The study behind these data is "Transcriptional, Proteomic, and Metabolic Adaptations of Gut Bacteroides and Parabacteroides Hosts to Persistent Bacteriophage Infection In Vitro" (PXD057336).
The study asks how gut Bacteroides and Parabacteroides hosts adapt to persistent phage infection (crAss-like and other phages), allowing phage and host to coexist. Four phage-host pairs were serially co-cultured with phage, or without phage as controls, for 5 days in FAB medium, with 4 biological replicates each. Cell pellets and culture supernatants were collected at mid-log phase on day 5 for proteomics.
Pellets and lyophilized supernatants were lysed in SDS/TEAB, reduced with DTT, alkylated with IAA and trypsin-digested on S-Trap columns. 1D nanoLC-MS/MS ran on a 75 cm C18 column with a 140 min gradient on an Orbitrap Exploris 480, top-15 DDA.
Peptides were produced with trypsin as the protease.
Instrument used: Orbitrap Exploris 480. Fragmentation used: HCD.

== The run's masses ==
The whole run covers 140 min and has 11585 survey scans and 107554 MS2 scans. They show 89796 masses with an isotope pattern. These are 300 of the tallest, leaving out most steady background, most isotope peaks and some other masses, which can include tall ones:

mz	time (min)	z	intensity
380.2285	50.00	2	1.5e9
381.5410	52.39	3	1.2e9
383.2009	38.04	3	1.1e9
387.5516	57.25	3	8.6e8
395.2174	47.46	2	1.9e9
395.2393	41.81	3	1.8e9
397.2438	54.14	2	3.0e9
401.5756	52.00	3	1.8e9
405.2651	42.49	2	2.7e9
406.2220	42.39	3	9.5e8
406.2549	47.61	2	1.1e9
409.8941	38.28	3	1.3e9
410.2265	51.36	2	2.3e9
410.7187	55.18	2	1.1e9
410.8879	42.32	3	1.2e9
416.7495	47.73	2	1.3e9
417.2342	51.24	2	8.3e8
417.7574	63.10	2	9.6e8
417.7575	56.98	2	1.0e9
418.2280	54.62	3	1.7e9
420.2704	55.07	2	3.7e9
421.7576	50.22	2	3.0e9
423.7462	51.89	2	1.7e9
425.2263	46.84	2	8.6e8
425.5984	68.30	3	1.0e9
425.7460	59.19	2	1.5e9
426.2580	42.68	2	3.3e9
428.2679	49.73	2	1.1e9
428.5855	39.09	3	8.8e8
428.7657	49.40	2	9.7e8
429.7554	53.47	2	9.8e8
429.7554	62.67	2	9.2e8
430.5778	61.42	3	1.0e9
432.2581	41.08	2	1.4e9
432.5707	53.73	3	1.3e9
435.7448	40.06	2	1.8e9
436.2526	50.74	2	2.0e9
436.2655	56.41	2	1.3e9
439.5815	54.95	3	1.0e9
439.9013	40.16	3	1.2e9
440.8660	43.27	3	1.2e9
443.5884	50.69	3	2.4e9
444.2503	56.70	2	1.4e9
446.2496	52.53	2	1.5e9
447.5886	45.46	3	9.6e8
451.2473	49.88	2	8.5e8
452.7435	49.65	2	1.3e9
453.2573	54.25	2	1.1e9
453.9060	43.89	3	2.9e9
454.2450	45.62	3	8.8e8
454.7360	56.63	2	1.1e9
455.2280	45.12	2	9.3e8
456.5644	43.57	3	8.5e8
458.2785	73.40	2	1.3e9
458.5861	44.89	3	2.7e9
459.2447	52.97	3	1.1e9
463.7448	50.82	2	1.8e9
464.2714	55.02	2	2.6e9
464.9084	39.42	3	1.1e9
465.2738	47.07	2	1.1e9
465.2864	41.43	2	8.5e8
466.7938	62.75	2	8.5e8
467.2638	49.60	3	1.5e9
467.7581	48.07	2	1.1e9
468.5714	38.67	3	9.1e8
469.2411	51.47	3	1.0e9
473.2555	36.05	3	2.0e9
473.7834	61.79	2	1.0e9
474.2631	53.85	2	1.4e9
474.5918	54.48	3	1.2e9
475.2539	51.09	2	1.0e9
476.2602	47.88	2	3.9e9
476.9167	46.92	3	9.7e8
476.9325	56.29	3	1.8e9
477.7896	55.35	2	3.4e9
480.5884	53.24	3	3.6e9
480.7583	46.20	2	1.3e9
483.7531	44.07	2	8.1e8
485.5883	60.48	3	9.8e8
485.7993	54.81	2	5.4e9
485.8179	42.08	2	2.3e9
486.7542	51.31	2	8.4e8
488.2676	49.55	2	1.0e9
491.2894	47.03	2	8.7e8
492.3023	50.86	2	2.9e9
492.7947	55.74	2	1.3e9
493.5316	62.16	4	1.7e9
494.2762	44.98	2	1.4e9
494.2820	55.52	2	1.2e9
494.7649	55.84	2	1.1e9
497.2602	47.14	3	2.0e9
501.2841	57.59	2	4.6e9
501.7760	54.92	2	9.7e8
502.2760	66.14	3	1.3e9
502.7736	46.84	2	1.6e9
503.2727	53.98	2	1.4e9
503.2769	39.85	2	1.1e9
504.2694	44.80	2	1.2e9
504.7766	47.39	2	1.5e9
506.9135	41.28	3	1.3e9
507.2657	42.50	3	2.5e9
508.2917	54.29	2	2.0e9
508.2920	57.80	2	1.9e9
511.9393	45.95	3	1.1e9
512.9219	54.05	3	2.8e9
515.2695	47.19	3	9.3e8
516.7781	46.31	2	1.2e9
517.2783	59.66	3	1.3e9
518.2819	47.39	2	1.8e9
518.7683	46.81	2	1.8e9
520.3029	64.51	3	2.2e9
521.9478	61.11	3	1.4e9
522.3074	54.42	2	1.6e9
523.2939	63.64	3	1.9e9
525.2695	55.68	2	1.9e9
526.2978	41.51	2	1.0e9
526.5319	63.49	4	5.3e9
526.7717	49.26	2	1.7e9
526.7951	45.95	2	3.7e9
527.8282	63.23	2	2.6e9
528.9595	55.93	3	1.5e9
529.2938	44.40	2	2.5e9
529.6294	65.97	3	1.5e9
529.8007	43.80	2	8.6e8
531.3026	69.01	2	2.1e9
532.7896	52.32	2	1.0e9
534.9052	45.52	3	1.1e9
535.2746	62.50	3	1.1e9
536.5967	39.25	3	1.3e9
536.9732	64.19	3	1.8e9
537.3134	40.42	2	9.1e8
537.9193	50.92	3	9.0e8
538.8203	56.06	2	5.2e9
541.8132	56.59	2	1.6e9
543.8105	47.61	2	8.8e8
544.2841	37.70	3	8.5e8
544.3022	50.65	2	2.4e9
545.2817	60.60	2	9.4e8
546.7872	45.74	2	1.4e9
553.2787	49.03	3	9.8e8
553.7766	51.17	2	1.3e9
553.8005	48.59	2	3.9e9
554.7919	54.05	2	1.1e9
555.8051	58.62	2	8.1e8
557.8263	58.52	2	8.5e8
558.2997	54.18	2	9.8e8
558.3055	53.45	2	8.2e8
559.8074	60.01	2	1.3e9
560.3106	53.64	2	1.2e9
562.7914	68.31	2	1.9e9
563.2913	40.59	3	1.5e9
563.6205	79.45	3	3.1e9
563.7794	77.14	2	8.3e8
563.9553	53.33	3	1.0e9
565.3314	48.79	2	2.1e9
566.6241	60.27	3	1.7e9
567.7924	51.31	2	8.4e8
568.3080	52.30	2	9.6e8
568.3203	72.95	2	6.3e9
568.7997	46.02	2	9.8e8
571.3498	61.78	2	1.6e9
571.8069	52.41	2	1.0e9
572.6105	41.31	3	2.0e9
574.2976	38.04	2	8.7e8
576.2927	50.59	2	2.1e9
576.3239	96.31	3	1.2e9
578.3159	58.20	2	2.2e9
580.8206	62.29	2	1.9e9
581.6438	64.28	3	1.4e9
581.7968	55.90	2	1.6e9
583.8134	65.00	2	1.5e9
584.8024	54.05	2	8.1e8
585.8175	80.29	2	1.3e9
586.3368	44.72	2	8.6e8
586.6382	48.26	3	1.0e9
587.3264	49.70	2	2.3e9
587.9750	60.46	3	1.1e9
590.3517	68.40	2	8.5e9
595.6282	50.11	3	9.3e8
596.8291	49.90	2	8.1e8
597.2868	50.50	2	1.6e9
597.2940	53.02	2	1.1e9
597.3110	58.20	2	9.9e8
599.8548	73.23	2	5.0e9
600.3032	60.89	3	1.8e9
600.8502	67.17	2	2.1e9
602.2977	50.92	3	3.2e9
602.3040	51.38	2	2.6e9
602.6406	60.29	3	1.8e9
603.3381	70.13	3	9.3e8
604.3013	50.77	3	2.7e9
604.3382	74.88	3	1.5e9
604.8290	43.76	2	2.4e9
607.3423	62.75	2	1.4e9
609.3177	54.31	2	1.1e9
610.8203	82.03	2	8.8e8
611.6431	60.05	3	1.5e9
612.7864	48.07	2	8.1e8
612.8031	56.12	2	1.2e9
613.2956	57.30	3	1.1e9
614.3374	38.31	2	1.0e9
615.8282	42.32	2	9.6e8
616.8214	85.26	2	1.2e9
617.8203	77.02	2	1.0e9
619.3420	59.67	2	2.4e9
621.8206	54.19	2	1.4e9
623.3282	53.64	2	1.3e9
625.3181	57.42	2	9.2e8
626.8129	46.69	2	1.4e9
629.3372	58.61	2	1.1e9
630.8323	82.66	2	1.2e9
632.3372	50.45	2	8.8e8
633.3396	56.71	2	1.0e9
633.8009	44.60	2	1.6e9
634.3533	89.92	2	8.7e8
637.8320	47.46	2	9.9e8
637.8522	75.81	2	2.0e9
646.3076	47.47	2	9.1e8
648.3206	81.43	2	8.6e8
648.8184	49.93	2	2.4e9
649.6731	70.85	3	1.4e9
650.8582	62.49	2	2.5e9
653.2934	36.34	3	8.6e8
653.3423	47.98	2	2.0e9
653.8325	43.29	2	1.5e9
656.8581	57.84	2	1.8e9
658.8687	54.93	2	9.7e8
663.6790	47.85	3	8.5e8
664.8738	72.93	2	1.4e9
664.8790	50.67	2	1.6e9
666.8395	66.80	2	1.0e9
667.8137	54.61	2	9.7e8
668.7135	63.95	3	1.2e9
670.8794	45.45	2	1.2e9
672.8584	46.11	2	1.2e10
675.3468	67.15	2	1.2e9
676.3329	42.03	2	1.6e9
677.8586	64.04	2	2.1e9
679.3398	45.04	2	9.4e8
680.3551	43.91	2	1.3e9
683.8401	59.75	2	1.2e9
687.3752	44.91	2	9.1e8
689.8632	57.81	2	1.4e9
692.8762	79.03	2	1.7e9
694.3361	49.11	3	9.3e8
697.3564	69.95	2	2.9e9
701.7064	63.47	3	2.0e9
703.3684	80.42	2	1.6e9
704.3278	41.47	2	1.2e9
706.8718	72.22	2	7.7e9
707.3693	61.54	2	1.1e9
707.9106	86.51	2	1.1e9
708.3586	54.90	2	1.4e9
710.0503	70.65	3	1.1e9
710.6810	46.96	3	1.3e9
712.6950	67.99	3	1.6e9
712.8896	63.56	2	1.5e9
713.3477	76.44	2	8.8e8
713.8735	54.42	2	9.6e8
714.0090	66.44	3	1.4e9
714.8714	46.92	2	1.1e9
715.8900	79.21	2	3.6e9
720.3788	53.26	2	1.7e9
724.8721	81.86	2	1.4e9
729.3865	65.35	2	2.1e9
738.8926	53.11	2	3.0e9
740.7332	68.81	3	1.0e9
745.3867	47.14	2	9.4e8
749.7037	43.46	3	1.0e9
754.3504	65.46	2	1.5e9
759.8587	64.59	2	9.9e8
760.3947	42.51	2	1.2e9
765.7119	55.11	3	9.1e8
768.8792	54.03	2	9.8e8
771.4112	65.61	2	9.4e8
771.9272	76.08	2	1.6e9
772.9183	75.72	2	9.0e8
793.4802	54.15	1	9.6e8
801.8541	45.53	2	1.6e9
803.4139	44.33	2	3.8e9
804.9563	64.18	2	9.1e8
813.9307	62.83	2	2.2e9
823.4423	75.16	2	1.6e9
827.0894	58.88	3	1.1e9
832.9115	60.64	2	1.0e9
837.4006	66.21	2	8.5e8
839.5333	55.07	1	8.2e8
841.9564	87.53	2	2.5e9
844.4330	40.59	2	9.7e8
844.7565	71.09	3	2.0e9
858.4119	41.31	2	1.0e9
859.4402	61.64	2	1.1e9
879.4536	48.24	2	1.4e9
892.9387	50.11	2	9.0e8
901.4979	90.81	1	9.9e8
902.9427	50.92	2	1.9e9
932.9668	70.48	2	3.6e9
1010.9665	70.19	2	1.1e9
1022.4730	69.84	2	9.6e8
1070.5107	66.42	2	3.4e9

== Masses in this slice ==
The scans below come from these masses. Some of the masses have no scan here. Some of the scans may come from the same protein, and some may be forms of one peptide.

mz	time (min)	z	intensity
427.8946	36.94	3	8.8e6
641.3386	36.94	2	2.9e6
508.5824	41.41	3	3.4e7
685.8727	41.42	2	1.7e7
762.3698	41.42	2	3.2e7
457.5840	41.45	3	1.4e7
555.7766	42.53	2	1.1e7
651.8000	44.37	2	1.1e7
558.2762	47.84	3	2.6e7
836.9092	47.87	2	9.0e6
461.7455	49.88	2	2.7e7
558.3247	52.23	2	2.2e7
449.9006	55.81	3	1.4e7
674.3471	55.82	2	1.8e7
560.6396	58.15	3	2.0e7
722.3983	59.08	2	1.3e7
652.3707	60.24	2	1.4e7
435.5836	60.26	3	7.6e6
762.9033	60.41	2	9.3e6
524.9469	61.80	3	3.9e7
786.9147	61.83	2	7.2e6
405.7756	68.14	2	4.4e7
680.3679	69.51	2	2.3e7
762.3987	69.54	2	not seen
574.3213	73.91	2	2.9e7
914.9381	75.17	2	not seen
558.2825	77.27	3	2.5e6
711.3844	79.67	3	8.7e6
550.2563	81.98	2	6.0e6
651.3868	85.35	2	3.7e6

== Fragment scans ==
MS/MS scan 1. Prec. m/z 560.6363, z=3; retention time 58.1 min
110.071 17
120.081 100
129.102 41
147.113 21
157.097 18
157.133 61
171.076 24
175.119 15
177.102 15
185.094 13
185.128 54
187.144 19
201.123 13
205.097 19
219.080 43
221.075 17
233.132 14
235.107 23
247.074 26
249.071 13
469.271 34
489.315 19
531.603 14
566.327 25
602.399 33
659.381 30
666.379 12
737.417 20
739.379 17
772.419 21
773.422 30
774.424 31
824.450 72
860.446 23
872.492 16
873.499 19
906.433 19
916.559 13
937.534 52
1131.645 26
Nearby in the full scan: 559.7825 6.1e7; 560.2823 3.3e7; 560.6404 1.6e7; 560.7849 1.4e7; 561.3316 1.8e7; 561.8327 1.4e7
Marked peaks:
* 175.119 = y1+
* 489.315 = y4+
* 602.399 = y5+
* 916.559 = y8+
* 1131.645 = y11+
* 566.327 = y11++
* 659.381 = y13++
* 205.097 = b2+
* 177.102 = a2+
* 120.081 = imm(F)
Best hit: FGGTSVGSANSILSVKR
Probability correct: 0.90
Probably mixed in: ALLSALDKYK (2+, m/z 561.33): y1+ 147.113, b2+ 185.128, y5+ 666.379, y6+ 737.417, y7+ 824.450, y8+ 937.534

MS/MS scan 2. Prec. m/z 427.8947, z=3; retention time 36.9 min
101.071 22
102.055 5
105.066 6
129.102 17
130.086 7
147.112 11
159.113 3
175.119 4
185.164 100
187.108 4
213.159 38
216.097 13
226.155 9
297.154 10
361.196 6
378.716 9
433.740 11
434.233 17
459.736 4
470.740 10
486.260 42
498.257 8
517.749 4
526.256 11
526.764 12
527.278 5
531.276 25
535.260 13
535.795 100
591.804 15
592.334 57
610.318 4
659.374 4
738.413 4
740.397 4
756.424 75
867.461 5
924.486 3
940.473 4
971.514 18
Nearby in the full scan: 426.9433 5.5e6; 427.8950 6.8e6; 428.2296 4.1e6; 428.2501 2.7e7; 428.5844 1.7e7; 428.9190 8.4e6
Marked peaks:
* 175.119 = y1+
* 361.196 = y2+
* 498.257 = y3+
* 740.397 = y5+
* 940.473 = y7+
* 470.740 = y7++
* 535.260 = y8++
* 591.804 = y9++
* 213.159 = b2+
* 526.256 = y8-H2O++
* 185.164 = a2+
* 102.055 = imm(E)
Best hit: VLEAENKHWR
Probability correct: 0.99
Probably mixed in: VLVSQPKPASEK (3+, m/z 428.25): y1+ 147.112, y5+ 531.276, y6+ 659.374, y7+ 756.424, y9+ 971.514

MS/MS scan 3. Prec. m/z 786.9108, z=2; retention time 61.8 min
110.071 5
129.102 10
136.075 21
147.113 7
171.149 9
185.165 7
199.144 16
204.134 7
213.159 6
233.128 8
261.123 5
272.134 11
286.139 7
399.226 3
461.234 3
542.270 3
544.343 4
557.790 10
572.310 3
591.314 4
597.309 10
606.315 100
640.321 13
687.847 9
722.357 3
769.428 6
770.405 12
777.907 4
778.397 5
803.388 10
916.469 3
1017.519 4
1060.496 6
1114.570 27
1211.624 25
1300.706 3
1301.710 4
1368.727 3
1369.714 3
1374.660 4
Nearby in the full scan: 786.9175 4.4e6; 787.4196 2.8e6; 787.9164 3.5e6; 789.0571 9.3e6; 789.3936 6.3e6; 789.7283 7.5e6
Marked peaks:
* 147.113 = y1+
* 640.321 = y5+
* 803.388 = y6+
* 916.469 = y7+
* 1017.519 = y8+
* 1114.570 = y9+
* 557.790 = y9++
* 1211.624 = y10+
* 606.315 = y10++
* 687.847 = y11++
* 199.144 = b2+
* 129.102 = y1-H2O+
* 597.309 = y10-H2O++
* 171.149 = a2+
* 777.907 = precursor-H2O++
* 778.397 = precursor-NH3++
* 233.128 = int YP-CO
* 261.123 = int YP
* 572.310 = int PPTIY
* 110.071 = imm(H)
* 136.075 = imm(Y)
Best hit: VVYPPTIYPVC(cam)HK
Probability correct: 0.90

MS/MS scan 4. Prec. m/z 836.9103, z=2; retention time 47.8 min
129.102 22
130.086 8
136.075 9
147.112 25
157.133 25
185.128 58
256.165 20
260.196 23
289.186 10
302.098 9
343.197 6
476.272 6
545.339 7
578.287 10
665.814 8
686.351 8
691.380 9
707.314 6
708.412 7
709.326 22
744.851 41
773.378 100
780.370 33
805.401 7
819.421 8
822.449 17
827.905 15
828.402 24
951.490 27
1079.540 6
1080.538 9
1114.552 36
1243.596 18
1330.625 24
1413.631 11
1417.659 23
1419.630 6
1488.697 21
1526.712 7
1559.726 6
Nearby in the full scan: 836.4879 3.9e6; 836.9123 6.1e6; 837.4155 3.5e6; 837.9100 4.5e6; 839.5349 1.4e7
Marked peaks:
* 147.112 = y1+
* 260.196 = y2+
* 545.339 = y4+
* 822.449 = y6+
* 951.490 = y7+
* 1114.552 = y8+
* 1243.596 = y9+
* 1330.625 = y10+
* 665.814 = y10++
* 1417.659 = y11+
* 709.326 = y11++
* 1488.697 = y12+
* 744.851 = y12++
* 1559.726 = y13+
* 780.370 = y13++
* 185.128 = b2+
* 256.165 = b3+
* 343.197 = b4+
* 1413.631 = b12+
* 707.314 = b12++
* 1526.712 = b13+
* 129.102 = y1-H2O+
* 130.086 = y1-NH3+
* 691.380 = y5-NH3+
* 157.133 = a2+
* 827.905 = precursor-H2O++
* 828.402 = precursor-NH3++
* 136.075 = imm(Y)
Best hit: IAASSEYENYRELK
Probability correct: 0.99

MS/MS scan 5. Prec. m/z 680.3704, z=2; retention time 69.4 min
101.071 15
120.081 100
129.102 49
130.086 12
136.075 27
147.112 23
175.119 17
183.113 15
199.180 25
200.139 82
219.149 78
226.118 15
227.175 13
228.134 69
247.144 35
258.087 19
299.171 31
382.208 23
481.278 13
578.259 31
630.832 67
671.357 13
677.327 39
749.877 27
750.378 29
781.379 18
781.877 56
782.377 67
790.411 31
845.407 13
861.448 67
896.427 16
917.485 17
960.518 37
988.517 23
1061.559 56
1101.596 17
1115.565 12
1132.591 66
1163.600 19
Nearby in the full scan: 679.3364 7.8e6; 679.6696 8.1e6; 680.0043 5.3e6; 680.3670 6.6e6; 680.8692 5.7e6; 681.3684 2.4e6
Marked peaks:
* 147.112 = y1+
* 578.259 = y5+
* 677.327 = y6+
* 790.411 = y7+
* 861.448 = y8+
* 960.518 = y9+
* 1061.559 = y10+
* 1132.591 = y11+
* 228.134 = b2+
* 299.171 = b3+
* 129.102 = y1-H2O+
* 130.086 = y1-NH3+
* 1115.565 = y11-NH3+
* 382.208 = b4-H2O+
* 481.278 = b5-H2O+
* 200.139 = a2+
* 671.357 = precursor-H2O++
Best hit: NLATVAIVGENMK
Probability correct: 0.99

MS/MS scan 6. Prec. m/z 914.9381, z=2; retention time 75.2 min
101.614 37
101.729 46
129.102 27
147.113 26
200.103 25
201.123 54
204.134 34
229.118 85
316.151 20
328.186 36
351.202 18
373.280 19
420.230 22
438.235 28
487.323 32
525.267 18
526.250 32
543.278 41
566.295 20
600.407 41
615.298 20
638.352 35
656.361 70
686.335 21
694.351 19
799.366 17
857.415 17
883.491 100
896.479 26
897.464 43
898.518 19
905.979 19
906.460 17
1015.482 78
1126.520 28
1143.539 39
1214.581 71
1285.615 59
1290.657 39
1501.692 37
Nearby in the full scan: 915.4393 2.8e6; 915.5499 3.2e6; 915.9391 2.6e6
Marked peaks:
* 147.113 = y1+
* 204.134 = y2+
* 351.202 = y3+
* 438.235 = y4+
* 566.295 = y5+
* 694.351 = y6+
* 857.415 = y7+
* 1015.482 = y9+
* 1143.539 = y10+
* 1214.581 = y11+
* 1285.615 = y12+
* 1501.692 = y14+
* 229.118 = b2+
* 328.186 = b3+
* 615.298 = b6+
* 686.335 = b7+
* 129.102 = y1-H2O+
* 1126.520 = y10-NH3+
* 526.250 = b5-H2O+
* 201.123 = a2+
* 200.103 = int AQ
* 316.151 = int VSE
Best hit: DIVSEAAQTGYQQSFGK
Probability correct: 0.99

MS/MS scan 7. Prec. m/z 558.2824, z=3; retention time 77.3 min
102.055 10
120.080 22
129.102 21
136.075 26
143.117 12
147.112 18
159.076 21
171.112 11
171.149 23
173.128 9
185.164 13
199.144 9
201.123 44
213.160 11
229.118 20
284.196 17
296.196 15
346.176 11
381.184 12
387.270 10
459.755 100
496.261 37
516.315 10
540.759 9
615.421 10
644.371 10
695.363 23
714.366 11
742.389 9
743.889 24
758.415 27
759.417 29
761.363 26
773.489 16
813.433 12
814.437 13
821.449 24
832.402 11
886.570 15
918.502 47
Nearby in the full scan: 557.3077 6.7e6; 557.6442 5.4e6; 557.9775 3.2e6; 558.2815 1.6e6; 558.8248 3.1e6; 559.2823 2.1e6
Marked peaks:
* 147.112 = y1+
* 695.363 = y12++
* 743.889 = y13++
* 496.261 = y13+++
* 129.102 = y1-H2O+
* 159.076 = a2+
* 120.080 = imm(F)
Best hit: DAPADRPLMSPDLFK
Probability correct: 0.60
Probably mixed in: EKEVLDVVNQELRV (3+, m/z 557.31): y3+ 387.270, y4+ 516.315, y5+ 644.371, b6+ 714.366, y6+ 758.415, b7+ 813.433

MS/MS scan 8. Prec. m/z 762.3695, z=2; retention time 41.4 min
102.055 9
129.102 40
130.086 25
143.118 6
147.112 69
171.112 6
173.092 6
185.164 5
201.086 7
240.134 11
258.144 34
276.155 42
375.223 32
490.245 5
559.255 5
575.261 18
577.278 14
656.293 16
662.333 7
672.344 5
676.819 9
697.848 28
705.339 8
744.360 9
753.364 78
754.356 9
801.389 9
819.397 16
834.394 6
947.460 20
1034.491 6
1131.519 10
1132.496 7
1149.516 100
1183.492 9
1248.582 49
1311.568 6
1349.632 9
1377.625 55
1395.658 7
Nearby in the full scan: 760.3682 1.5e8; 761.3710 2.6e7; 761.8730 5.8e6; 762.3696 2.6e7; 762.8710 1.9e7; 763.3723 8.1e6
Marked peaks:
* 147.112 = y1+
* 276.155 = y2+
* 375.223 = y3+
* 490.245 = y4+
* 705.339 = y6+
* 662.333 = y11++
* 697.848 = y12++
* 201.086 = b2+
* 577.278 = b5+
* 819.397 = b7+
* 947.460 = b8+
* 1034.491 = b9+
* 1149.516 = b10+
* 575.261 = b10++
* 1248.582 = b11+
* 1377.625 = b12+
* 129.102 = y1-H2O+
* 130.086 = y1-NH3+
* 258.144 = y2-H2O+
* 559.255 = b5-H2O+
* 672.344 = b6-H2O+
* 801.389 = b7-H2O+
* 1132.496 = b10-NH3+
* 102.055 = a1+
* 173.092 = a2+
* 1349.632 = a12+
* 753.364 = precursor-H2O++
Best hit: EAGYRLEQSDVEK
Probability correct: 0.99

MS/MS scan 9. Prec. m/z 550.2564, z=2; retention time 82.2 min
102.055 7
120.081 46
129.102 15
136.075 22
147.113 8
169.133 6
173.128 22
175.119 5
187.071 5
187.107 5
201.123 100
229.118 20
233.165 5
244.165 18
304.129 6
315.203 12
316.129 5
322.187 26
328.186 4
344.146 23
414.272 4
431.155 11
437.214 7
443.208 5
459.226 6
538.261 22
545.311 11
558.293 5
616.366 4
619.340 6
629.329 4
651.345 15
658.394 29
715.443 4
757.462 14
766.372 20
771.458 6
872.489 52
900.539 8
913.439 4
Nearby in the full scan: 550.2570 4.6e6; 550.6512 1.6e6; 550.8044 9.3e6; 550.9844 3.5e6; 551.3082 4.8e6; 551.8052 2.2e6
Marked peaks:
* 175.119 = y1+
* 322.187 = y2+
* 437.214 = y3+
* 538.261 = y4+
* 651.345 = y5+
* 766.372 = y6+
* 913.439 = y7+
* 187.071 = b2+
* 316.129 = b3-H2O+
* 431.155 = b4-H2O+
* 102.055 = a1+
* 120.081 = imm(F)
Best hit: EGFDLTDFR
Probability correct: 0.99
Probably mixed in: DIDVIMVAPK (2+, m/z 550.80): y1+ 147.113, b2+ 229.118, y2+ 244.165, y3+ 315.203, b3+ 344.146, y4+ 414.272, y5+ 545.311, y6+ 658.394, y7+ 757.462, y8+ 872.489

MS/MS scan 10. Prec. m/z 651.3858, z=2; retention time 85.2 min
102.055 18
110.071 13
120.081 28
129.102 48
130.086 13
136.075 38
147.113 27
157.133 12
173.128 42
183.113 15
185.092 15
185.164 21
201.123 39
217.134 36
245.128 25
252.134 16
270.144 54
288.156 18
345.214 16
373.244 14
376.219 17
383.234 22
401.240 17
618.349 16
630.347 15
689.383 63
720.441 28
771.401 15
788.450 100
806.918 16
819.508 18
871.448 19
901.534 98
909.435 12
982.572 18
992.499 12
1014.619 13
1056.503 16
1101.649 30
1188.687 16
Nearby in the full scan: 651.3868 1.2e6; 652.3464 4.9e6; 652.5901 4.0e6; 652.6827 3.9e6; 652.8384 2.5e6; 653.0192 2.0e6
Marked peaks:
* 147.113 = y1+
* 376.219 = y4+
* 618.349 = y6+
* 689.383 = y7+
* 788.450 = y8+
* 901.534 = y9+
* 1014.619 = y10+
* 1101.649 = y11+
* 1188.687 = y12+
* 201.123 = b2+
* 288.156 = b3+
* 401.240 = b4+
* 129.102 = y1-H2O+
* 130.086 = y1-NH3+
* 183.113 = b2-H2O+
* 270.144 = b3-H2O+
* 173.128 = a2+
* 373.244 = a4+
* 102.055 = imm(E)
Best hit: LSSIIVAELTGAK
Probability correct: 0.99

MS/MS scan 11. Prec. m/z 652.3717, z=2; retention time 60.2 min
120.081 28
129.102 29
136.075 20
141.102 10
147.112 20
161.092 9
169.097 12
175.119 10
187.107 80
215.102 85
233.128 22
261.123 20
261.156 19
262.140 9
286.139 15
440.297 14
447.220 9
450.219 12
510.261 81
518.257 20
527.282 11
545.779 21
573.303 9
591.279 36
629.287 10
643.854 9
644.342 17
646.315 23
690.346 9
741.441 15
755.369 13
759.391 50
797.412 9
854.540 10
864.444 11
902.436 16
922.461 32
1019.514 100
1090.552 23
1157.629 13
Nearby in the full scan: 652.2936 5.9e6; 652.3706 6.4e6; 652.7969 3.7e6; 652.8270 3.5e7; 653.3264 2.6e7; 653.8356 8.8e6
Marked peaks:
* 147.112 = y1+
* 262.140 = y2+
* 450.219 = y4+
* 864.444 = y8+
* 440.297 = b4+
* 741.441 = b7+
* 1157.629 = b11+
* 129.102 = y1-H2O+
* 643.854 = precursor-NH3++
* 120.081 = imm(F)
Best hit: RALVPGFISTDK
Probability correct: 0.90
Probably mixed in: DVAPYLQAADNK (2+, m/z 652.83): b2+ 215.102, y2+ 261.156, b3+ 286.139, y4+ 447.220, y5+ 518.257, y6+ 646.315, y8+ 922.461, y9+ 1019.514, y10+ 1090.552

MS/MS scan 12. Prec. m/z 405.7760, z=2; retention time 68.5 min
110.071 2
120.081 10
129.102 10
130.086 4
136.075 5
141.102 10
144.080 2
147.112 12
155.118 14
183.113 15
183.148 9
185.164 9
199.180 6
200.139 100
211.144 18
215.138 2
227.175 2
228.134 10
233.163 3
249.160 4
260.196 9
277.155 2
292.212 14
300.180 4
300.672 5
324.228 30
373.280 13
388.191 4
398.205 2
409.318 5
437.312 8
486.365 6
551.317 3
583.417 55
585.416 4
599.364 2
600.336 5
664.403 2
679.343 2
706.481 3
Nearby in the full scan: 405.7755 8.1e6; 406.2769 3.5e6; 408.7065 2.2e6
Marked peaks:
* 147.112 = y1+
* 260.196 = y2+
* 373.280 = y3+
* 486.365 = y4+
* 583.417 = y5+
* 292.212 = y5++
* 228.134 = b2+
* 129.102 = y1-H2O+
* 130.086 = y1-NH3+
* 200.139 = a2+
* 183.148 = int IP-CO
* 199.180 = int IL-CO
* 211.144 = int IP
* 227.175 = int IL
* 324.228 = int IPI
* 437.312 = int IPIL
Best hit: NIPILIK
Probability correct: 0.70
Alternative assignments: NIPIIIK, 0.20; NLPLLLK, 0.05
I/L variants: identical fragment masses.

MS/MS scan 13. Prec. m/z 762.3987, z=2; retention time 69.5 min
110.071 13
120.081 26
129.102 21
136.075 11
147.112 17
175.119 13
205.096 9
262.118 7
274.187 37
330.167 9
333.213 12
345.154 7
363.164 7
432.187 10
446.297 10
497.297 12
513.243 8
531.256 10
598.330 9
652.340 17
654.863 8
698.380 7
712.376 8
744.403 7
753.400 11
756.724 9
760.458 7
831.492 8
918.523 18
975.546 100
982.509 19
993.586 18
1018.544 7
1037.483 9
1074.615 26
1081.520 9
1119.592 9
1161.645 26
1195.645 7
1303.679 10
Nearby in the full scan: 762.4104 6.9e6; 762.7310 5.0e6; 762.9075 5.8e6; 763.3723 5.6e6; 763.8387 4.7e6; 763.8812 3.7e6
Against scan 1, the neutral mass is about 156.10 Da lighter. Recurring here: that scan's b2+. Moved by the same mass: scan 1's y4+ to 333.213 (y3+ here), y5+ to 446.297 (y4+ here), y8+ to 760.458 (y7+ here), y11+ to 975.546 (y10+ here).
Marked peaks:
* 147.112 = y1+
* 333.213 = y3+
* 446.297 = y4+
* 760.458 = y7+
* 831.492 = y8+
* 918.523 = y9+
* 975.546 = y10+
* 1074.615 = y11+
* 1161.645 = y12+
* 205.096 = b2+
* 262.118 = b3+
* 363.164 = b4+
* 129.102 = y1-H2O+
* 345.154 = b4-H2O+
* 432.187 = b5-H2O+
* 531.256 = b6-H2O+
* 753.400 = precursor-H2O++
* 120.081 = imm(F)
Best hit: FGGTSVGSANSILSVK
Probability correct: 0.90

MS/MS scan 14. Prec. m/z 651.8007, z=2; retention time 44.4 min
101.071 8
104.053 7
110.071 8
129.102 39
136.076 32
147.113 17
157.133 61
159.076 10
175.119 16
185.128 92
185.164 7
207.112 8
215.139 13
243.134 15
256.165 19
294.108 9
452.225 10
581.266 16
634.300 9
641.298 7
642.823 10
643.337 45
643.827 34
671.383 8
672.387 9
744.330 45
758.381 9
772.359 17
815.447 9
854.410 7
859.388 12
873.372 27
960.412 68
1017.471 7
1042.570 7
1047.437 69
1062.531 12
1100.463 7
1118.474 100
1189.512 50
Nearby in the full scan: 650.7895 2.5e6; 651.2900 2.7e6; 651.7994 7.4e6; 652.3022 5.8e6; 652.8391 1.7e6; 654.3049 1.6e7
Compared with scan 4, the neutral mass is about 370.22 Da lighter. Recurring here: that scan's b2+ and b3+. Moved by the same mass: scan 4's y4+ to 175.119 (y1+ here), y6+ to 452.225 (y3+ here), y7+ to 581.266 (y4+ here), y8+ to 744.330 (y5+ here), y9+ to 873.372 (y6+ here).
Marked peaks:
* 175.119 = y1+
* 452.225 = y3+
* 581.266 = y4+
* 744.330 = y5+
* 873.372 = y6+
* 960.412 = y7+
* 1047.437 = y8+
* 1118.474 = y9+
* 1189.512 = y10+
* 185.128 = b2+
* 256.165 = b3+
* 1100.463 = y9-H2O+
* 157.133 = a2+
* 159.076 = int AS
* 136.076 = imm(Y)
Best hit: IAASSEYENYR
Probability correct: 0.99

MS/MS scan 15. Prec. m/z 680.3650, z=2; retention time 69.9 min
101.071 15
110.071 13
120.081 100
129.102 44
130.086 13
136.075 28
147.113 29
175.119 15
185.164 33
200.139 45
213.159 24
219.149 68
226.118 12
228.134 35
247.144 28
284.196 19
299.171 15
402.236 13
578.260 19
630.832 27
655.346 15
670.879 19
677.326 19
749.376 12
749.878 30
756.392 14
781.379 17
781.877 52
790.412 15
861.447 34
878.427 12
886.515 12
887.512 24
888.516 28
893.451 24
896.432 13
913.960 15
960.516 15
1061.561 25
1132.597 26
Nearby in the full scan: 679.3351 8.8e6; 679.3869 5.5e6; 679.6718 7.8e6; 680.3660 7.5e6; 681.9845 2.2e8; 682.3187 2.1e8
Same precursor as scan 5 and at about the same time. Recurring here: scan 5's y1+, y5+, y6+, y7+, y8+, y9+, y10+ and y11+.
Marked peaks:
* 147.113 = y1+
* 578.260 = y5+
* 677.326 = y6+
* 790.412 = y7+
* 861.447 = y8+
* 960.516 = y9+
* 1061.561 = y10+
* 1132.597 = y11+
* 228.134 = b2+
* 299.171 = b3+
* 129.102 = y1-H2O+
* 130.086 = y1-NH3+
* 200.139 = a2+
* 284.196 = int VAI
Best hit: NLATVAIVGENMK
Probability correct: 0.99

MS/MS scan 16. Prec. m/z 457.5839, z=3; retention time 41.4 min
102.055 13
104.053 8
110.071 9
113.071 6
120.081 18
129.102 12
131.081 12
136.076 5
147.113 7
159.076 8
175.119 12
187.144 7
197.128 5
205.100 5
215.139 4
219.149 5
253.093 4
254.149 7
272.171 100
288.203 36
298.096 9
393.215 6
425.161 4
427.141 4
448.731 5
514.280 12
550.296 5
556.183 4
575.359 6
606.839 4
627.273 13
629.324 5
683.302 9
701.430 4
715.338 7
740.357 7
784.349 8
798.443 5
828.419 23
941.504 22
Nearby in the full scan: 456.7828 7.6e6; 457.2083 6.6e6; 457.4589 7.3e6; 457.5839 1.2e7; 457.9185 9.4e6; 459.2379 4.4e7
Marked peaks:
* 175.119 = y1+
* 272.171 = y2+
* 606.839 = y10++
* 159.076 = b2+
* 798.443 = b7+
* 550.296 = b10++
* 254.149 = b3-H2O+
* 131.081 = a2+
* 102.055 = imm(E)
Best hit: GTIIRQEVSDPR
Probability correct: 0.90

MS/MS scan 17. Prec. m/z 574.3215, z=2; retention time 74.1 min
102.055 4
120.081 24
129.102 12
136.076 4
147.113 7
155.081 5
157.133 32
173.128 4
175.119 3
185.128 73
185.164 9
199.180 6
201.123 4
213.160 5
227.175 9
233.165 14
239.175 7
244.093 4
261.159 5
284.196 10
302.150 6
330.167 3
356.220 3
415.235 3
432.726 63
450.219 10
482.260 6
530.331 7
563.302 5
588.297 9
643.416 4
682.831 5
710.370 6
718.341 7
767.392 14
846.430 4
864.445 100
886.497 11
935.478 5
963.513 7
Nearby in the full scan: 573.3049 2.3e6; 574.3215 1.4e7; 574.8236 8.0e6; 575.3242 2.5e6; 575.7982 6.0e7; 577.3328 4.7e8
Relative to scan 11, the neutral mass is about 156.10 Da lighter. Shared peaks include that scan's y1+, y4+ and y8+. Moved by the same mass: scan 11's b4+ to 284.196 (b3+ here).
Marked peaks:
* 147.113 = y1+
* 450.219 = y4+
* 563.302 = y5+
* 710.370 = y6+
* 767.392 = y7+
* 864.445 = y8+
* 432.726 = y8++
* 963.513 = y9+
* 482.260 = y9++
* 185.128 = b2+
* 284.196 = b3+
* 886.497 = b9+
* 129.102 = y1-H2O+
* 846.430 = y8-H2O+
* 157.133 = a2+
* 155.081 = int PG
* 173.128 = int IS-CO
* 185.164 = int LV-CO
* 201.123 = int IS
* 213.160 = int LV
* 233.165 = int FI-CO
* 261.159 = int FI
* 302.150 = int PGF
* 415.235 = int PGFI
* 120.081 = imm(F)
Best hit: ALVPGFISTDK
Probability correct: 0.99

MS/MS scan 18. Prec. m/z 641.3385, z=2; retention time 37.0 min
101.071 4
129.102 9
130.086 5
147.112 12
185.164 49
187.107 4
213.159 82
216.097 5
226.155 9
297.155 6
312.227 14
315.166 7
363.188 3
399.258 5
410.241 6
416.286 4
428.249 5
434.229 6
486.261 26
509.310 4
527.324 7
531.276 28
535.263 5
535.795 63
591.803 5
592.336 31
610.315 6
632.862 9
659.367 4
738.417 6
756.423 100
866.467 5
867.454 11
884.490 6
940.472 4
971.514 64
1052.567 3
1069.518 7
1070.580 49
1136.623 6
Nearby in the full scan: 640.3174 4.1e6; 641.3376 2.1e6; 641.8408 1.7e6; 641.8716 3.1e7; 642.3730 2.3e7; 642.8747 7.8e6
The same neutral mass as scan 2, in a different charge state and at about the same time. Recurring here: that scan's b2+, y7+, y8++ and y9++.
Marked peaks:
* 940.472 = y7+
* 1069.518 = y8+
* 535.263 = y8++
* 591.803 = y9++
* 213.159 = b2+
* 185.164 = a2+
Best hit: VLEAENKHWR
Probability correct: 0.90
Probably mixed in: VLVSQPKPASEK (2+, m/z 641.87): y1+ 147.112, b3+ 312.227, y3+ 363.188, b4+ 399.258, y5+ 531.276, y6+ 659.367, y7+ 756.423, y9+ 971.514, y10+ 1070.580, b11+ 1136.623

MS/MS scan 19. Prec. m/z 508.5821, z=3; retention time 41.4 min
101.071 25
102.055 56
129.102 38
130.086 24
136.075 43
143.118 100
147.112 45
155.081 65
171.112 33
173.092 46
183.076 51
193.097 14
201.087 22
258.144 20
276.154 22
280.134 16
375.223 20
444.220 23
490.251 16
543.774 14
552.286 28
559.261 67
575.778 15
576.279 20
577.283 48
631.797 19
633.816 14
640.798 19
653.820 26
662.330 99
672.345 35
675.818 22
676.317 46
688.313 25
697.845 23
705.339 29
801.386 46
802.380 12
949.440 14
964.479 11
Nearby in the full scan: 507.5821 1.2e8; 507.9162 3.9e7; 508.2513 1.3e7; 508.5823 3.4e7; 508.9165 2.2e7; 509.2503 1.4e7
Same neutral mass as scan 8, at another charge and at about the same time. Shared peaks include that scan's b2+, y1+, y2+, y3+, y4+, y6+, y11++ and y12++.
Marked peaks:
* 147.112 = y1+
* 276.154 = y2+
* 375.223 = y3+
* 490.251 = y4+
* 705.339 = y6+
* 552.286 = y9++
* 633.816 = y10++
* 662.330 = y11++
* 697.845 = y12++
* 201.087 = b2+
* 129.102 = y1-H2O+
* 130.086 = y1-NH3+
* 258.144 = y2-H2O+
* 688.313 = y6-NH3+
* 543.774 = y9-NH3++
* 653.820 = y11-NH3++
* 183.076 = b2-H2O+
* 559.261 = b5-H2O+
* 280.134 = b5-H2O++
* 672.345 = b6-H2O+
* 801.386 = b7-H2O+
* 802.380 = b7-NH3+
* 102.055 = a1+
* 173.092 = a2+
* 101.071 = imm(Q)
* 136.075 = imm(Y)
Best hit: EAGYRLEQSDVEK
Probability correct: 0.99

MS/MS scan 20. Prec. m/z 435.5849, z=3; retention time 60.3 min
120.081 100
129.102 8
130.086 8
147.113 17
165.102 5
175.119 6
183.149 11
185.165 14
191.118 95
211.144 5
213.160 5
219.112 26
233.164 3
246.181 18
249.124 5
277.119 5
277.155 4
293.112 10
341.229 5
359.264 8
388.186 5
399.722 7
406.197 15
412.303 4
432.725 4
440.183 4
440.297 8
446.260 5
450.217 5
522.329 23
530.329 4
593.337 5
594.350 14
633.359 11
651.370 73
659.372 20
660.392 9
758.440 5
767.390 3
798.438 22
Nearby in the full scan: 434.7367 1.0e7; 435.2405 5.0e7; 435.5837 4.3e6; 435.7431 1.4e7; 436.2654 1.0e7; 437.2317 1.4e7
Marked peaks:
* 147.113 = y1+
* 450.217 = y4+
* 767.390 = y7+
* 432.725 = y8++
* 341.229 = b3+
* 440.297 = b4+
* 129.102 = y1-H2O+
* 130.086 = y1-NH3+
* 412.303 = a4+
* 120.081 = imm(F)
Best hit: RALVPGFISTDK via the M+1 peak
Probability correct: 0.80

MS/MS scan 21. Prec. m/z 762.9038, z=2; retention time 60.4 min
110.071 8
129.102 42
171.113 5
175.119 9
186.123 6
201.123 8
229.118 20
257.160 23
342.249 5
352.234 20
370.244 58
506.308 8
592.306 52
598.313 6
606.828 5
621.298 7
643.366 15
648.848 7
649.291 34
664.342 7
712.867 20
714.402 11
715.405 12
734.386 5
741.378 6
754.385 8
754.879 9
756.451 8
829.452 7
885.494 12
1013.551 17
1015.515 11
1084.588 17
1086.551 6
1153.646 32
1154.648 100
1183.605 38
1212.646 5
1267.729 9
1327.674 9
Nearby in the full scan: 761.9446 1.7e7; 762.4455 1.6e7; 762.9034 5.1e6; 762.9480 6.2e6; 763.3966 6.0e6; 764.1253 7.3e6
Marked peaks:
* 175.119 = y1+
* 829.452 = y7+
* 1015.515 = y9+
* 1086.551 = y10+
* 1183.605 = y11+
* 592.306 = y11++
* 648.848 = y12++
* 229.118 = b2+
* 201.123 = a2+
* 754.385 = precursor-NH3++
Best hit: EVIPAGEGQVELQR
Probability correct: 0.90
Probably mixed in: AGKLPGTLAPELVEK (2+, m/z 761.94): b3+ 257.160, b4+ 370.244, y6+ 714.402, y11+ 1153.646

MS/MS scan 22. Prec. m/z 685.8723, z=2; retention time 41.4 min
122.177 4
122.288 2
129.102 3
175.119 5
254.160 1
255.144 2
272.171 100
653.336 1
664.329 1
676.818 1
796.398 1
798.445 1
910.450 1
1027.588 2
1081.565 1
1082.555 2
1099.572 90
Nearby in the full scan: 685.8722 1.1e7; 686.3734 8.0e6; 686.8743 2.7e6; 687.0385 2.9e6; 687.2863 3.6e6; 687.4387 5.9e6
The same neutral mass as scan 16, at another charge and at about the same time. Shared peaks include scan 16's b7+, y1+ and y2+.
Marked peaks:
* 175.119 = y1+
* 272.171 = y2+
* 798.445 = b7+
* 1099.572 = b10+
* 254.160 = y2-H2O+
* 255.144 = y2-NH3+
* 1081.565 = b10-H2O+
* 1082.555 = b10-NH3+
Best hit: GTIIRQEVSDPR
Probability correct: 0.90

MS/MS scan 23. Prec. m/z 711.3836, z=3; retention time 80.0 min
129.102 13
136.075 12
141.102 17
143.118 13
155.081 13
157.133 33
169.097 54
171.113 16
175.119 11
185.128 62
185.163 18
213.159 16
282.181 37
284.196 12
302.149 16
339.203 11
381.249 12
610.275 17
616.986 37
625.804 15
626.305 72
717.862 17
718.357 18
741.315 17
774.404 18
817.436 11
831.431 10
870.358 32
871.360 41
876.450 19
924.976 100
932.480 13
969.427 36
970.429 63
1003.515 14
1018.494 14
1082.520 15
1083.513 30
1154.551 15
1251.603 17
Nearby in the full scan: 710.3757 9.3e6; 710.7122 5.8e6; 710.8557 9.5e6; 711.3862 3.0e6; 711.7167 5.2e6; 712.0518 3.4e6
Compared with scan 17, this peptide measures about 984.50 Da heavier. The peaks in common include scan 17's b2+ and b3+. Shifted by that mass, divided by the ion's charge: that scan's y8++ to 924.976 (y18++ here).
Marked peaks:
* 175.119 = y1+
* 774.404 = y7+
* 831.431 = y8+
* 932.480 = y9+
* 1003.515 = y10+
* 717.862 = y14++
* 876.450 = y17++
* 924.976 = y18++
* 616.986 = y18+++
* 185.128 = b2+
* 284.196 = b3+
* 381.249 = b4+
* 157.133 = a2+
* 302.149 = int PGF
* 718.357 = y14++ iso1
Best hit: ALVPGFISTDKATGDVTNLGR
Probability correct: 0.90
Probably mixed in: VAPAIVEMGC(cam)FAR (2+, m/z 710.86): b2+ 171.113, b4+ 339.203, y5+ 610.275, y6+ 741.315, y7+ 870.358, y8+ 969.427

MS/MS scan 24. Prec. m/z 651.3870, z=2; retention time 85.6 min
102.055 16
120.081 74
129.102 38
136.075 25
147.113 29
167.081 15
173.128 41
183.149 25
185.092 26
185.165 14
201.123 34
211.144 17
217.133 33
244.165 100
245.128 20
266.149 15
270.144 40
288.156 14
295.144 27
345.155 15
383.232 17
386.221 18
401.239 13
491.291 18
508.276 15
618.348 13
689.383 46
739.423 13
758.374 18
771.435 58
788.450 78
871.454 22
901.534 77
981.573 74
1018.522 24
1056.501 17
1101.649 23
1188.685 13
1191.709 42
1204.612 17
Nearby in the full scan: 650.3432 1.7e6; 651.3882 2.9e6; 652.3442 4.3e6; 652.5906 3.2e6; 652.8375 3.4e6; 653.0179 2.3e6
The same precursor as scan 10 and at about the same time. Shared peaks include scan 10's b4+, y1+, y6+, y7+, y8+, y9+, y11+ and y12+.
Marked peaks:
* 147.113 = y1+
* 618.348 = y6+
* 689.383 = y7+
* 788.450 = y8+
* 901.534 = y9+
* 1101.649 = y11+
* 1188.685 = y12+
* 201.123 = b2+
* 288.156 = b3+
* 401.239 = b4+
* 129.102 = y1-H2O+
* 270.144 = b3-H2O+
* 383.232 = b4-H2O+
* 173.128 = a2+
* 102.055 = imm(E)
Best hit: LSSIIVAELTGAK
Probability correct: 0.99

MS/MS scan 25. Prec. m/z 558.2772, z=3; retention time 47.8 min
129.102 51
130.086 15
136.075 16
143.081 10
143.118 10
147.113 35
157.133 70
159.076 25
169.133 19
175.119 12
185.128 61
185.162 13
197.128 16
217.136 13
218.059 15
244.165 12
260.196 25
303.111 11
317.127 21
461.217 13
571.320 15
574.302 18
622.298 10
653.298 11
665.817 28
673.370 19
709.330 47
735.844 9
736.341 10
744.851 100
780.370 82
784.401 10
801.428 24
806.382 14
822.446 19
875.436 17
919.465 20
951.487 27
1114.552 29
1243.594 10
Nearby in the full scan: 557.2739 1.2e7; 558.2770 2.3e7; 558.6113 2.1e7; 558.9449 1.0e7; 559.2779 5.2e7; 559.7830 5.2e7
Same neutral mass as scan 4, in a different charge state and at about the same time. Shared peaks include that scan's y6+, y7+, y8+, y9+, y10++, y11++, y12++ and y13++.
Marked peaks:
* 147.113 = y1+
* 260.196 = y2+
* 822.446 = y6+
* 951.487 = y7+
* 1114.552 = y8+
* 1243.594 = y9+
* 622.298 = y9++
* 665.817 = y10++
* 709.330 = y11++
* 744.851 = y12++
* 780.370 = y13++
* 185.128 = b2+
* 129.102 = y1-H2O+
* 130.086 = y1-NH3+
* 735.844 = y12-H2O++
* 736.341 = y12-NH3++
* 157.133 = a2+
* 143.081 = int AA
* 159.076 = int AS
* 136.075 = imm(Y)
Best hit: IAASSEYENYRELK
Probability correct: 0.99

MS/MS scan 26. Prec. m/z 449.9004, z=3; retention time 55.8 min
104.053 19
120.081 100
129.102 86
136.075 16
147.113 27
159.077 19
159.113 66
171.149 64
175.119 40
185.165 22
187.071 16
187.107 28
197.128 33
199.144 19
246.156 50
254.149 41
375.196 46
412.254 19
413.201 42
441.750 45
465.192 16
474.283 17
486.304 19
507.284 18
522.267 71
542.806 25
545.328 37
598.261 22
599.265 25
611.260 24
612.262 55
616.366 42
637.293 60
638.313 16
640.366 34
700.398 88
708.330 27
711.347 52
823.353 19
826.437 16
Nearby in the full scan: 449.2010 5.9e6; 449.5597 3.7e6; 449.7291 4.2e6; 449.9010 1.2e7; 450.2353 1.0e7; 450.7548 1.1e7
Marked peaks:
* 175.119 = y1+
* 246.156 = y2+
* 375.196 = y3+
* 522.267 = y4+
* 637.293 = y5+
* 708.330 = y6+
* 823.353 = y7+
* 412.254 = b4+
* 640.366 = b6+
* 826.437 = b8+
* 413.201 = int PSLD
* 599.265 = int PSLDAD
* 120.081 = imm(F)
Best hit: KVPSLDADFEAR
Probability correct: 0.99

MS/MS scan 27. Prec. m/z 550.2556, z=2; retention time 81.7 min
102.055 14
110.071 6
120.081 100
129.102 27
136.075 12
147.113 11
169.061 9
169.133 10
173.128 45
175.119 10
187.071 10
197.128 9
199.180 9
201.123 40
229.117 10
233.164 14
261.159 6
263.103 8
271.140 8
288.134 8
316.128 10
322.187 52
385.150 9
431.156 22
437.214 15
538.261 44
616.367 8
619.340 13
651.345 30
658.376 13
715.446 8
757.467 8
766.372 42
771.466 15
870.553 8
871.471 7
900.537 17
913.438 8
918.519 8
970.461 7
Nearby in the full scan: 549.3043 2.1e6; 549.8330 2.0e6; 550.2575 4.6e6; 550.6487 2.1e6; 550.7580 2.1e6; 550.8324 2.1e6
The same precursor as scan 9 and at about the same time. Shared peaks include scan 9's b2+, y1+, y2+, y3+, y4+, y5+, y6+ and y7+.
Marked peaks:
* 175.119 = y1+
* 322.187 = y2+
* 437.214 = y3+
* 538.261 = y4+
* 651.345 = y5+
* 766.372 = y6+
* 913.438 = y7+
* 970.461 = y8+
* 187.071 = b2+
* 169.061 = b2-H2O+
* 316.128 = b3-H2O+
* 431.156 = b4-H2O+
* 102.055 = a1+
* 201.123 = int DL-CO
* 229.117 = int DL
* 263.103 = int FD
* 120.081 = imm(F)
Best hit: EGFDLTDFR
Probability correct: 0.99

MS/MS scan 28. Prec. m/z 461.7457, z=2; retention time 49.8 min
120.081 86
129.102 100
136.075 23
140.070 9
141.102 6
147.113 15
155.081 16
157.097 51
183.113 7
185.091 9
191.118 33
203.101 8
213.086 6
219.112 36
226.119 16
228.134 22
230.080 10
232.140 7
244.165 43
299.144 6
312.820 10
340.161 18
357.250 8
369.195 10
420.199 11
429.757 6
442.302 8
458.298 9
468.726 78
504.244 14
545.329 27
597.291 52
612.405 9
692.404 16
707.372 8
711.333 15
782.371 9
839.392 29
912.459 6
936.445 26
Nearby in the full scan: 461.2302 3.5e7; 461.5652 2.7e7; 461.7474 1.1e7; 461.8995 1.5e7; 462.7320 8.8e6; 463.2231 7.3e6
Marked peaks:
* 147.113 = y1+
* 244.165 = y2+
* 357.250 = y3+
* 458.298 = y4+
* 545.329 = y5+
* 692.404 = y6+
* 129.102 = y1-H2O+
* 213.086 = b2-H2O+
* 203.101 = a2+
* 120.081 = imm(F)
Best hit: ETFSTLPK
Probability correct: 0.99
Probably mixed in: GVAFAPGANPMHGR (3+, m/z 461.23): b2+ 157.097, b3+ 228.134, y2+ 232.140, y5+ 597.291, y6+ 711.333, y7+ 782.371, y8+ 839.392, y9+ 936.445

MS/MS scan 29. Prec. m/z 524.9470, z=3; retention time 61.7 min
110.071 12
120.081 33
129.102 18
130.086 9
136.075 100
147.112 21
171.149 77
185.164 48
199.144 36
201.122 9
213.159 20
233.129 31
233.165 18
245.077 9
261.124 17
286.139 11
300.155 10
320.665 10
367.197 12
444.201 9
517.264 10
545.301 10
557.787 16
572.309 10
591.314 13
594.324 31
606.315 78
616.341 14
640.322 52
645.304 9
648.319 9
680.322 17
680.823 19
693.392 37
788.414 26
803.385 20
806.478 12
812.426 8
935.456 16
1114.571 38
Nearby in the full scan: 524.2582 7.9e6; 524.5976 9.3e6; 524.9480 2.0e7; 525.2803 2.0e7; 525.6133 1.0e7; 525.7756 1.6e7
The same neutral mass as scan 3, at another charge and at about the same time. Shared peaks include scan 3's b2+, y1+, y5+, y6+, y9+, y9++ and y10++.
Marked peaks:
* 147.112 = y1+
* 444.201 = y3+
* 640.322 = y5+
* 320.665 = y5++
* 803.385 = y6+
* 1114.571 = y9+
* 557.787 = y9++
* 606.315 = y10++
* 199.144 = b2+
* 129.102 = y1-H2O+
* 130.086 = y1-NH3+
* 171.149 = a2+
* 233.129 = int YP-CO
* 261.124 = int YP
* 572.309 = int PPTIY
* 110.071 = imm(H)
* 136.075 = imm(Y)
Best hit: VVYPPTIYPVC(cam)HK
Probability correct: 0.99
Probably mixed in: EDIVNLGYK (2+, m/z 525.78): b2+ 245.077, y3+ 367.197, y5+ 594.324, y6+ 693.392, y7+ 806.478

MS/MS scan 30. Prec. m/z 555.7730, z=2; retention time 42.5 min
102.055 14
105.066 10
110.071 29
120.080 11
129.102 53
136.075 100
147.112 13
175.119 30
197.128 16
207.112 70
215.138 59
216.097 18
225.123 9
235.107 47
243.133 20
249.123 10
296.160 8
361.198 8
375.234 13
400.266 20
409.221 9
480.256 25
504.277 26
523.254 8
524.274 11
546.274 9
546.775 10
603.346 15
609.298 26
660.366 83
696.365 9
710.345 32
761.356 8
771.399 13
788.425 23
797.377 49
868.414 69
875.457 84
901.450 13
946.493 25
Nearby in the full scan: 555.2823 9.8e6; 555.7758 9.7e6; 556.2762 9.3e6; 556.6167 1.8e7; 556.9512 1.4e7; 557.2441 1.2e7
Marked peaks:
* 175.119 = y1+
* 409.221 = y3+
* 480.256 = y4+
* 609.298 = y5+
* 710.345 = y6+
* 797.377 = y7+
* 868.414 = y8+
* 243.133 = b2+
* 225.123 = b2-H2O+
* 296.160 = b3-H2O+
* 102.055 = a1+
* 215.138 = a2+
* 207.112 = int AY-CO
* 235.107 = int AY
* 136.075 = imm(Y)
Best hit: ELASTEAAYR
Probability correct: 0.99

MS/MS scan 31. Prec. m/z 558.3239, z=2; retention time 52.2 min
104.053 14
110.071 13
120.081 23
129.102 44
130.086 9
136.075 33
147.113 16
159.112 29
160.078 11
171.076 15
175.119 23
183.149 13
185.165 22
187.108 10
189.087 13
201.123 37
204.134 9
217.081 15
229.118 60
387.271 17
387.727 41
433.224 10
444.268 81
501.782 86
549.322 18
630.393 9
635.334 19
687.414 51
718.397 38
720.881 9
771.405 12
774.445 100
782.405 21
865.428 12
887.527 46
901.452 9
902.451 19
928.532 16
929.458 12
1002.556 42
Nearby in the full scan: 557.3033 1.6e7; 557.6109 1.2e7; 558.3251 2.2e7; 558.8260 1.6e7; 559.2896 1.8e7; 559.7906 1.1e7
Marked peaks:
* 175.119 = y1+
* 387.271 = y3+
* 630.393 = y5+
* 687.414 = y6+
* 774.445 = y7+
* 387.727 = y7++
* 887.527 = y8+
* 444.268 = y8++
* 1002.556 = y9+
* 501.782 = y9++
* 229.118 = b2+
* 201.123 = a2+
* 549.322 = precursor-H2O++
Best hit: IDLSGKDVIR
Probability correct: 0.99

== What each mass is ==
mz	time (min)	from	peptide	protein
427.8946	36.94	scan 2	VLEAENKHWR	Bifunctional aspartate kinase/homoserine dehydrogenase I (A0A3E4IJW3)
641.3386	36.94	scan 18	VLEAENKHWR	Bifunctional aspartate kinase/homoserine dehydrogenase I (A0A3E4IJW3)
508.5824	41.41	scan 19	EAGYRLEQSDVEK	Bifunctional aspartate kinase/homoserine dehydrogenase I (A0A3E4IJW3)
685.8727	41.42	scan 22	GTIIRQEVSDPR	Bifunctional aspartate kinase/homoserine dehydrogenase I (A0A3E4IJW3)
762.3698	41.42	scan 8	EAGYRLEQSDVEK	Bifunctional aspartate kinase/homoserine dehydrogenase I (A0A3E4IJW3)
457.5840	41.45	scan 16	GTIIRQEVSDPR	Bifunctional aspartate kinase/homoserine dehydrogenase I (A0A3E4IJW3)
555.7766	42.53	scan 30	ELASTEAAYR	phoP
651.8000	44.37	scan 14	IAASSEYENYR	Bifunctional aspartate kinase/homoserine dehydrogenase I (A0A3E4IJW3)
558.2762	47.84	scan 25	IAASSEYENYRELK	Bifunctional aspartate kinase/homoserine dehydrogenase I (A0A3E4IJW3)
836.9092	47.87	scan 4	IAASSEYENYRELK	Bifunctional aspartate kinase/homoserine dehydrogenase I (A0A3E4IJW3)
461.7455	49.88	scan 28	ETFSTLPK	Bifunctional aspartate kinase/homoserine dehydrogenase I (A0A3E4IJW3)
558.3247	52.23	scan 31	IDLSGKDVIR	Bifunctional aspartate kinase/homoserine dehydrogenase I (A0A3E4IJW3)
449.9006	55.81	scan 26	KVPSLDADFEAR	Bifunctional aspartate kinase/homoserine dehydrogenase I (A0A3E4IJW3)
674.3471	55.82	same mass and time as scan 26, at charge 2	KVPSLDADFEAR	Bifunctional aspartate kinase/homoserine dehydrogenase I (A0A3E4IJW3)
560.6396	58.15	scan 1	FGGTSVGSANSILSVKR	Bifunctional aspartate kinase/homoserine dehydrogenase I (A0A3E4IJW3)
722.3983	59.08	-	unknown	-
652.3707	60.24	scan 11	RALVPGFISTDK	Bifunctional aspartate kinase/homoserine dehydrogenase I (A0A3E4IJW3)
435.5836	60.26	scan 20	RALVPGFISTDK via the M+1 peak (uncertain)	Bifunctional aspartate kinase/homoserine dehydrogenase I (A0A3E4IJW3), if the peptide is right
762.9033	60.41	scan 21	EVIPAGEGQVELQR	Bifunctional aspartate kinase/homoserine dehydrogenase I (A0A3E4IJW3)
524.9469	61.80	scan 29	VVYPPTIYPVC(cam)HK	Bifunctional aspartate kinase/homoserine dehydrogenase I (A0A3E4IJW3)
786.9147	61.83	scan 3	VVYPPTIYPVC(cam)HK	Bifunctional aspartate kinase/homoserine dehydrogenase I (A0A3E4IJW3)
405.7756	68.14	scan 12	NIPILIK (I or L uncertain)	Bifunctional aspartate kinase/homoserine dehydrogenase I (A0A3E4IJW3)
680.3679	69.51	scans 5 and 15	NLATVAIVGENMK	Bifunctional aspartate kinase/homoserine dehydrogenase I (A0A3E4IJW3)
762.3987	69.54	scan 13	FGGTSVGSANSILSVK	Bifunctional aspartate kinase/homoserine dehydrogenase I (A0A3E4IJW3)
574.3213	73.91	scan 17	ALVPGFISTDK	Bifunctional aspartate kinase/homoserine dehydrogenase I (A0A3E4IJW3)
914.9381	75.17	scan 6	DIVSEAAQTGYQQSFGK	phoP
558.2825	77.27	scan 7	DAPADRPLMSPDLFK (uncertain)	phoP, if the peptide is right
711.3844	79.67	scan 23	ALVPGFISTDKATGDVTNLGR	Bifunctional aspartate kinase/homoserine dehydrogenase I (A0A3E4IJW3)
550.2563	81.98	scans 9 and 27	EGFDLTDFR	Bifunctional aspartate kinase/homoserine dehydrogenase I (A0A3E4IJW3)
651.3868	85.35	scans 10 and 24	LSSIIVAELTGAK	Bifunctional aspartate kinase/homoserine dehydrogenase I (A0A3E4IJW3)

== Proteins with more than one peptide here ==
- Scans 1, 2, 3, 4, 5, 8, 9, 10, 11, 12, 13, 14, 15, 16, 17, 18, 19, 21, 22, 23, 24, 25, 26, 27, 28, 29 and 31: 19 peptides of Bifunctional aspartate kinase/homoserine dehydrogenase I (DWX27_11010, A0A3E4IJW3, Bacteroides intestinalis). These scans cover residues 6-22, 76-89, 126-138, 168-197, 257-276, 285-296, 389-401, 510-518, 576-589, 668-677, 685-697, 716-727 and 730-739 of its 810 residues. Scan 20 may belong here too.
- Scans 6 and 30: 2 peptides of Alkaline phosphatase synthesis transcriptional regulatory protein PhoP (phoP, A0A6N2VLU1, Bacteroides intestinalis). These scans cover residues 123-139 and 374-383 of its 519 residues. Scan 7 may belong here too.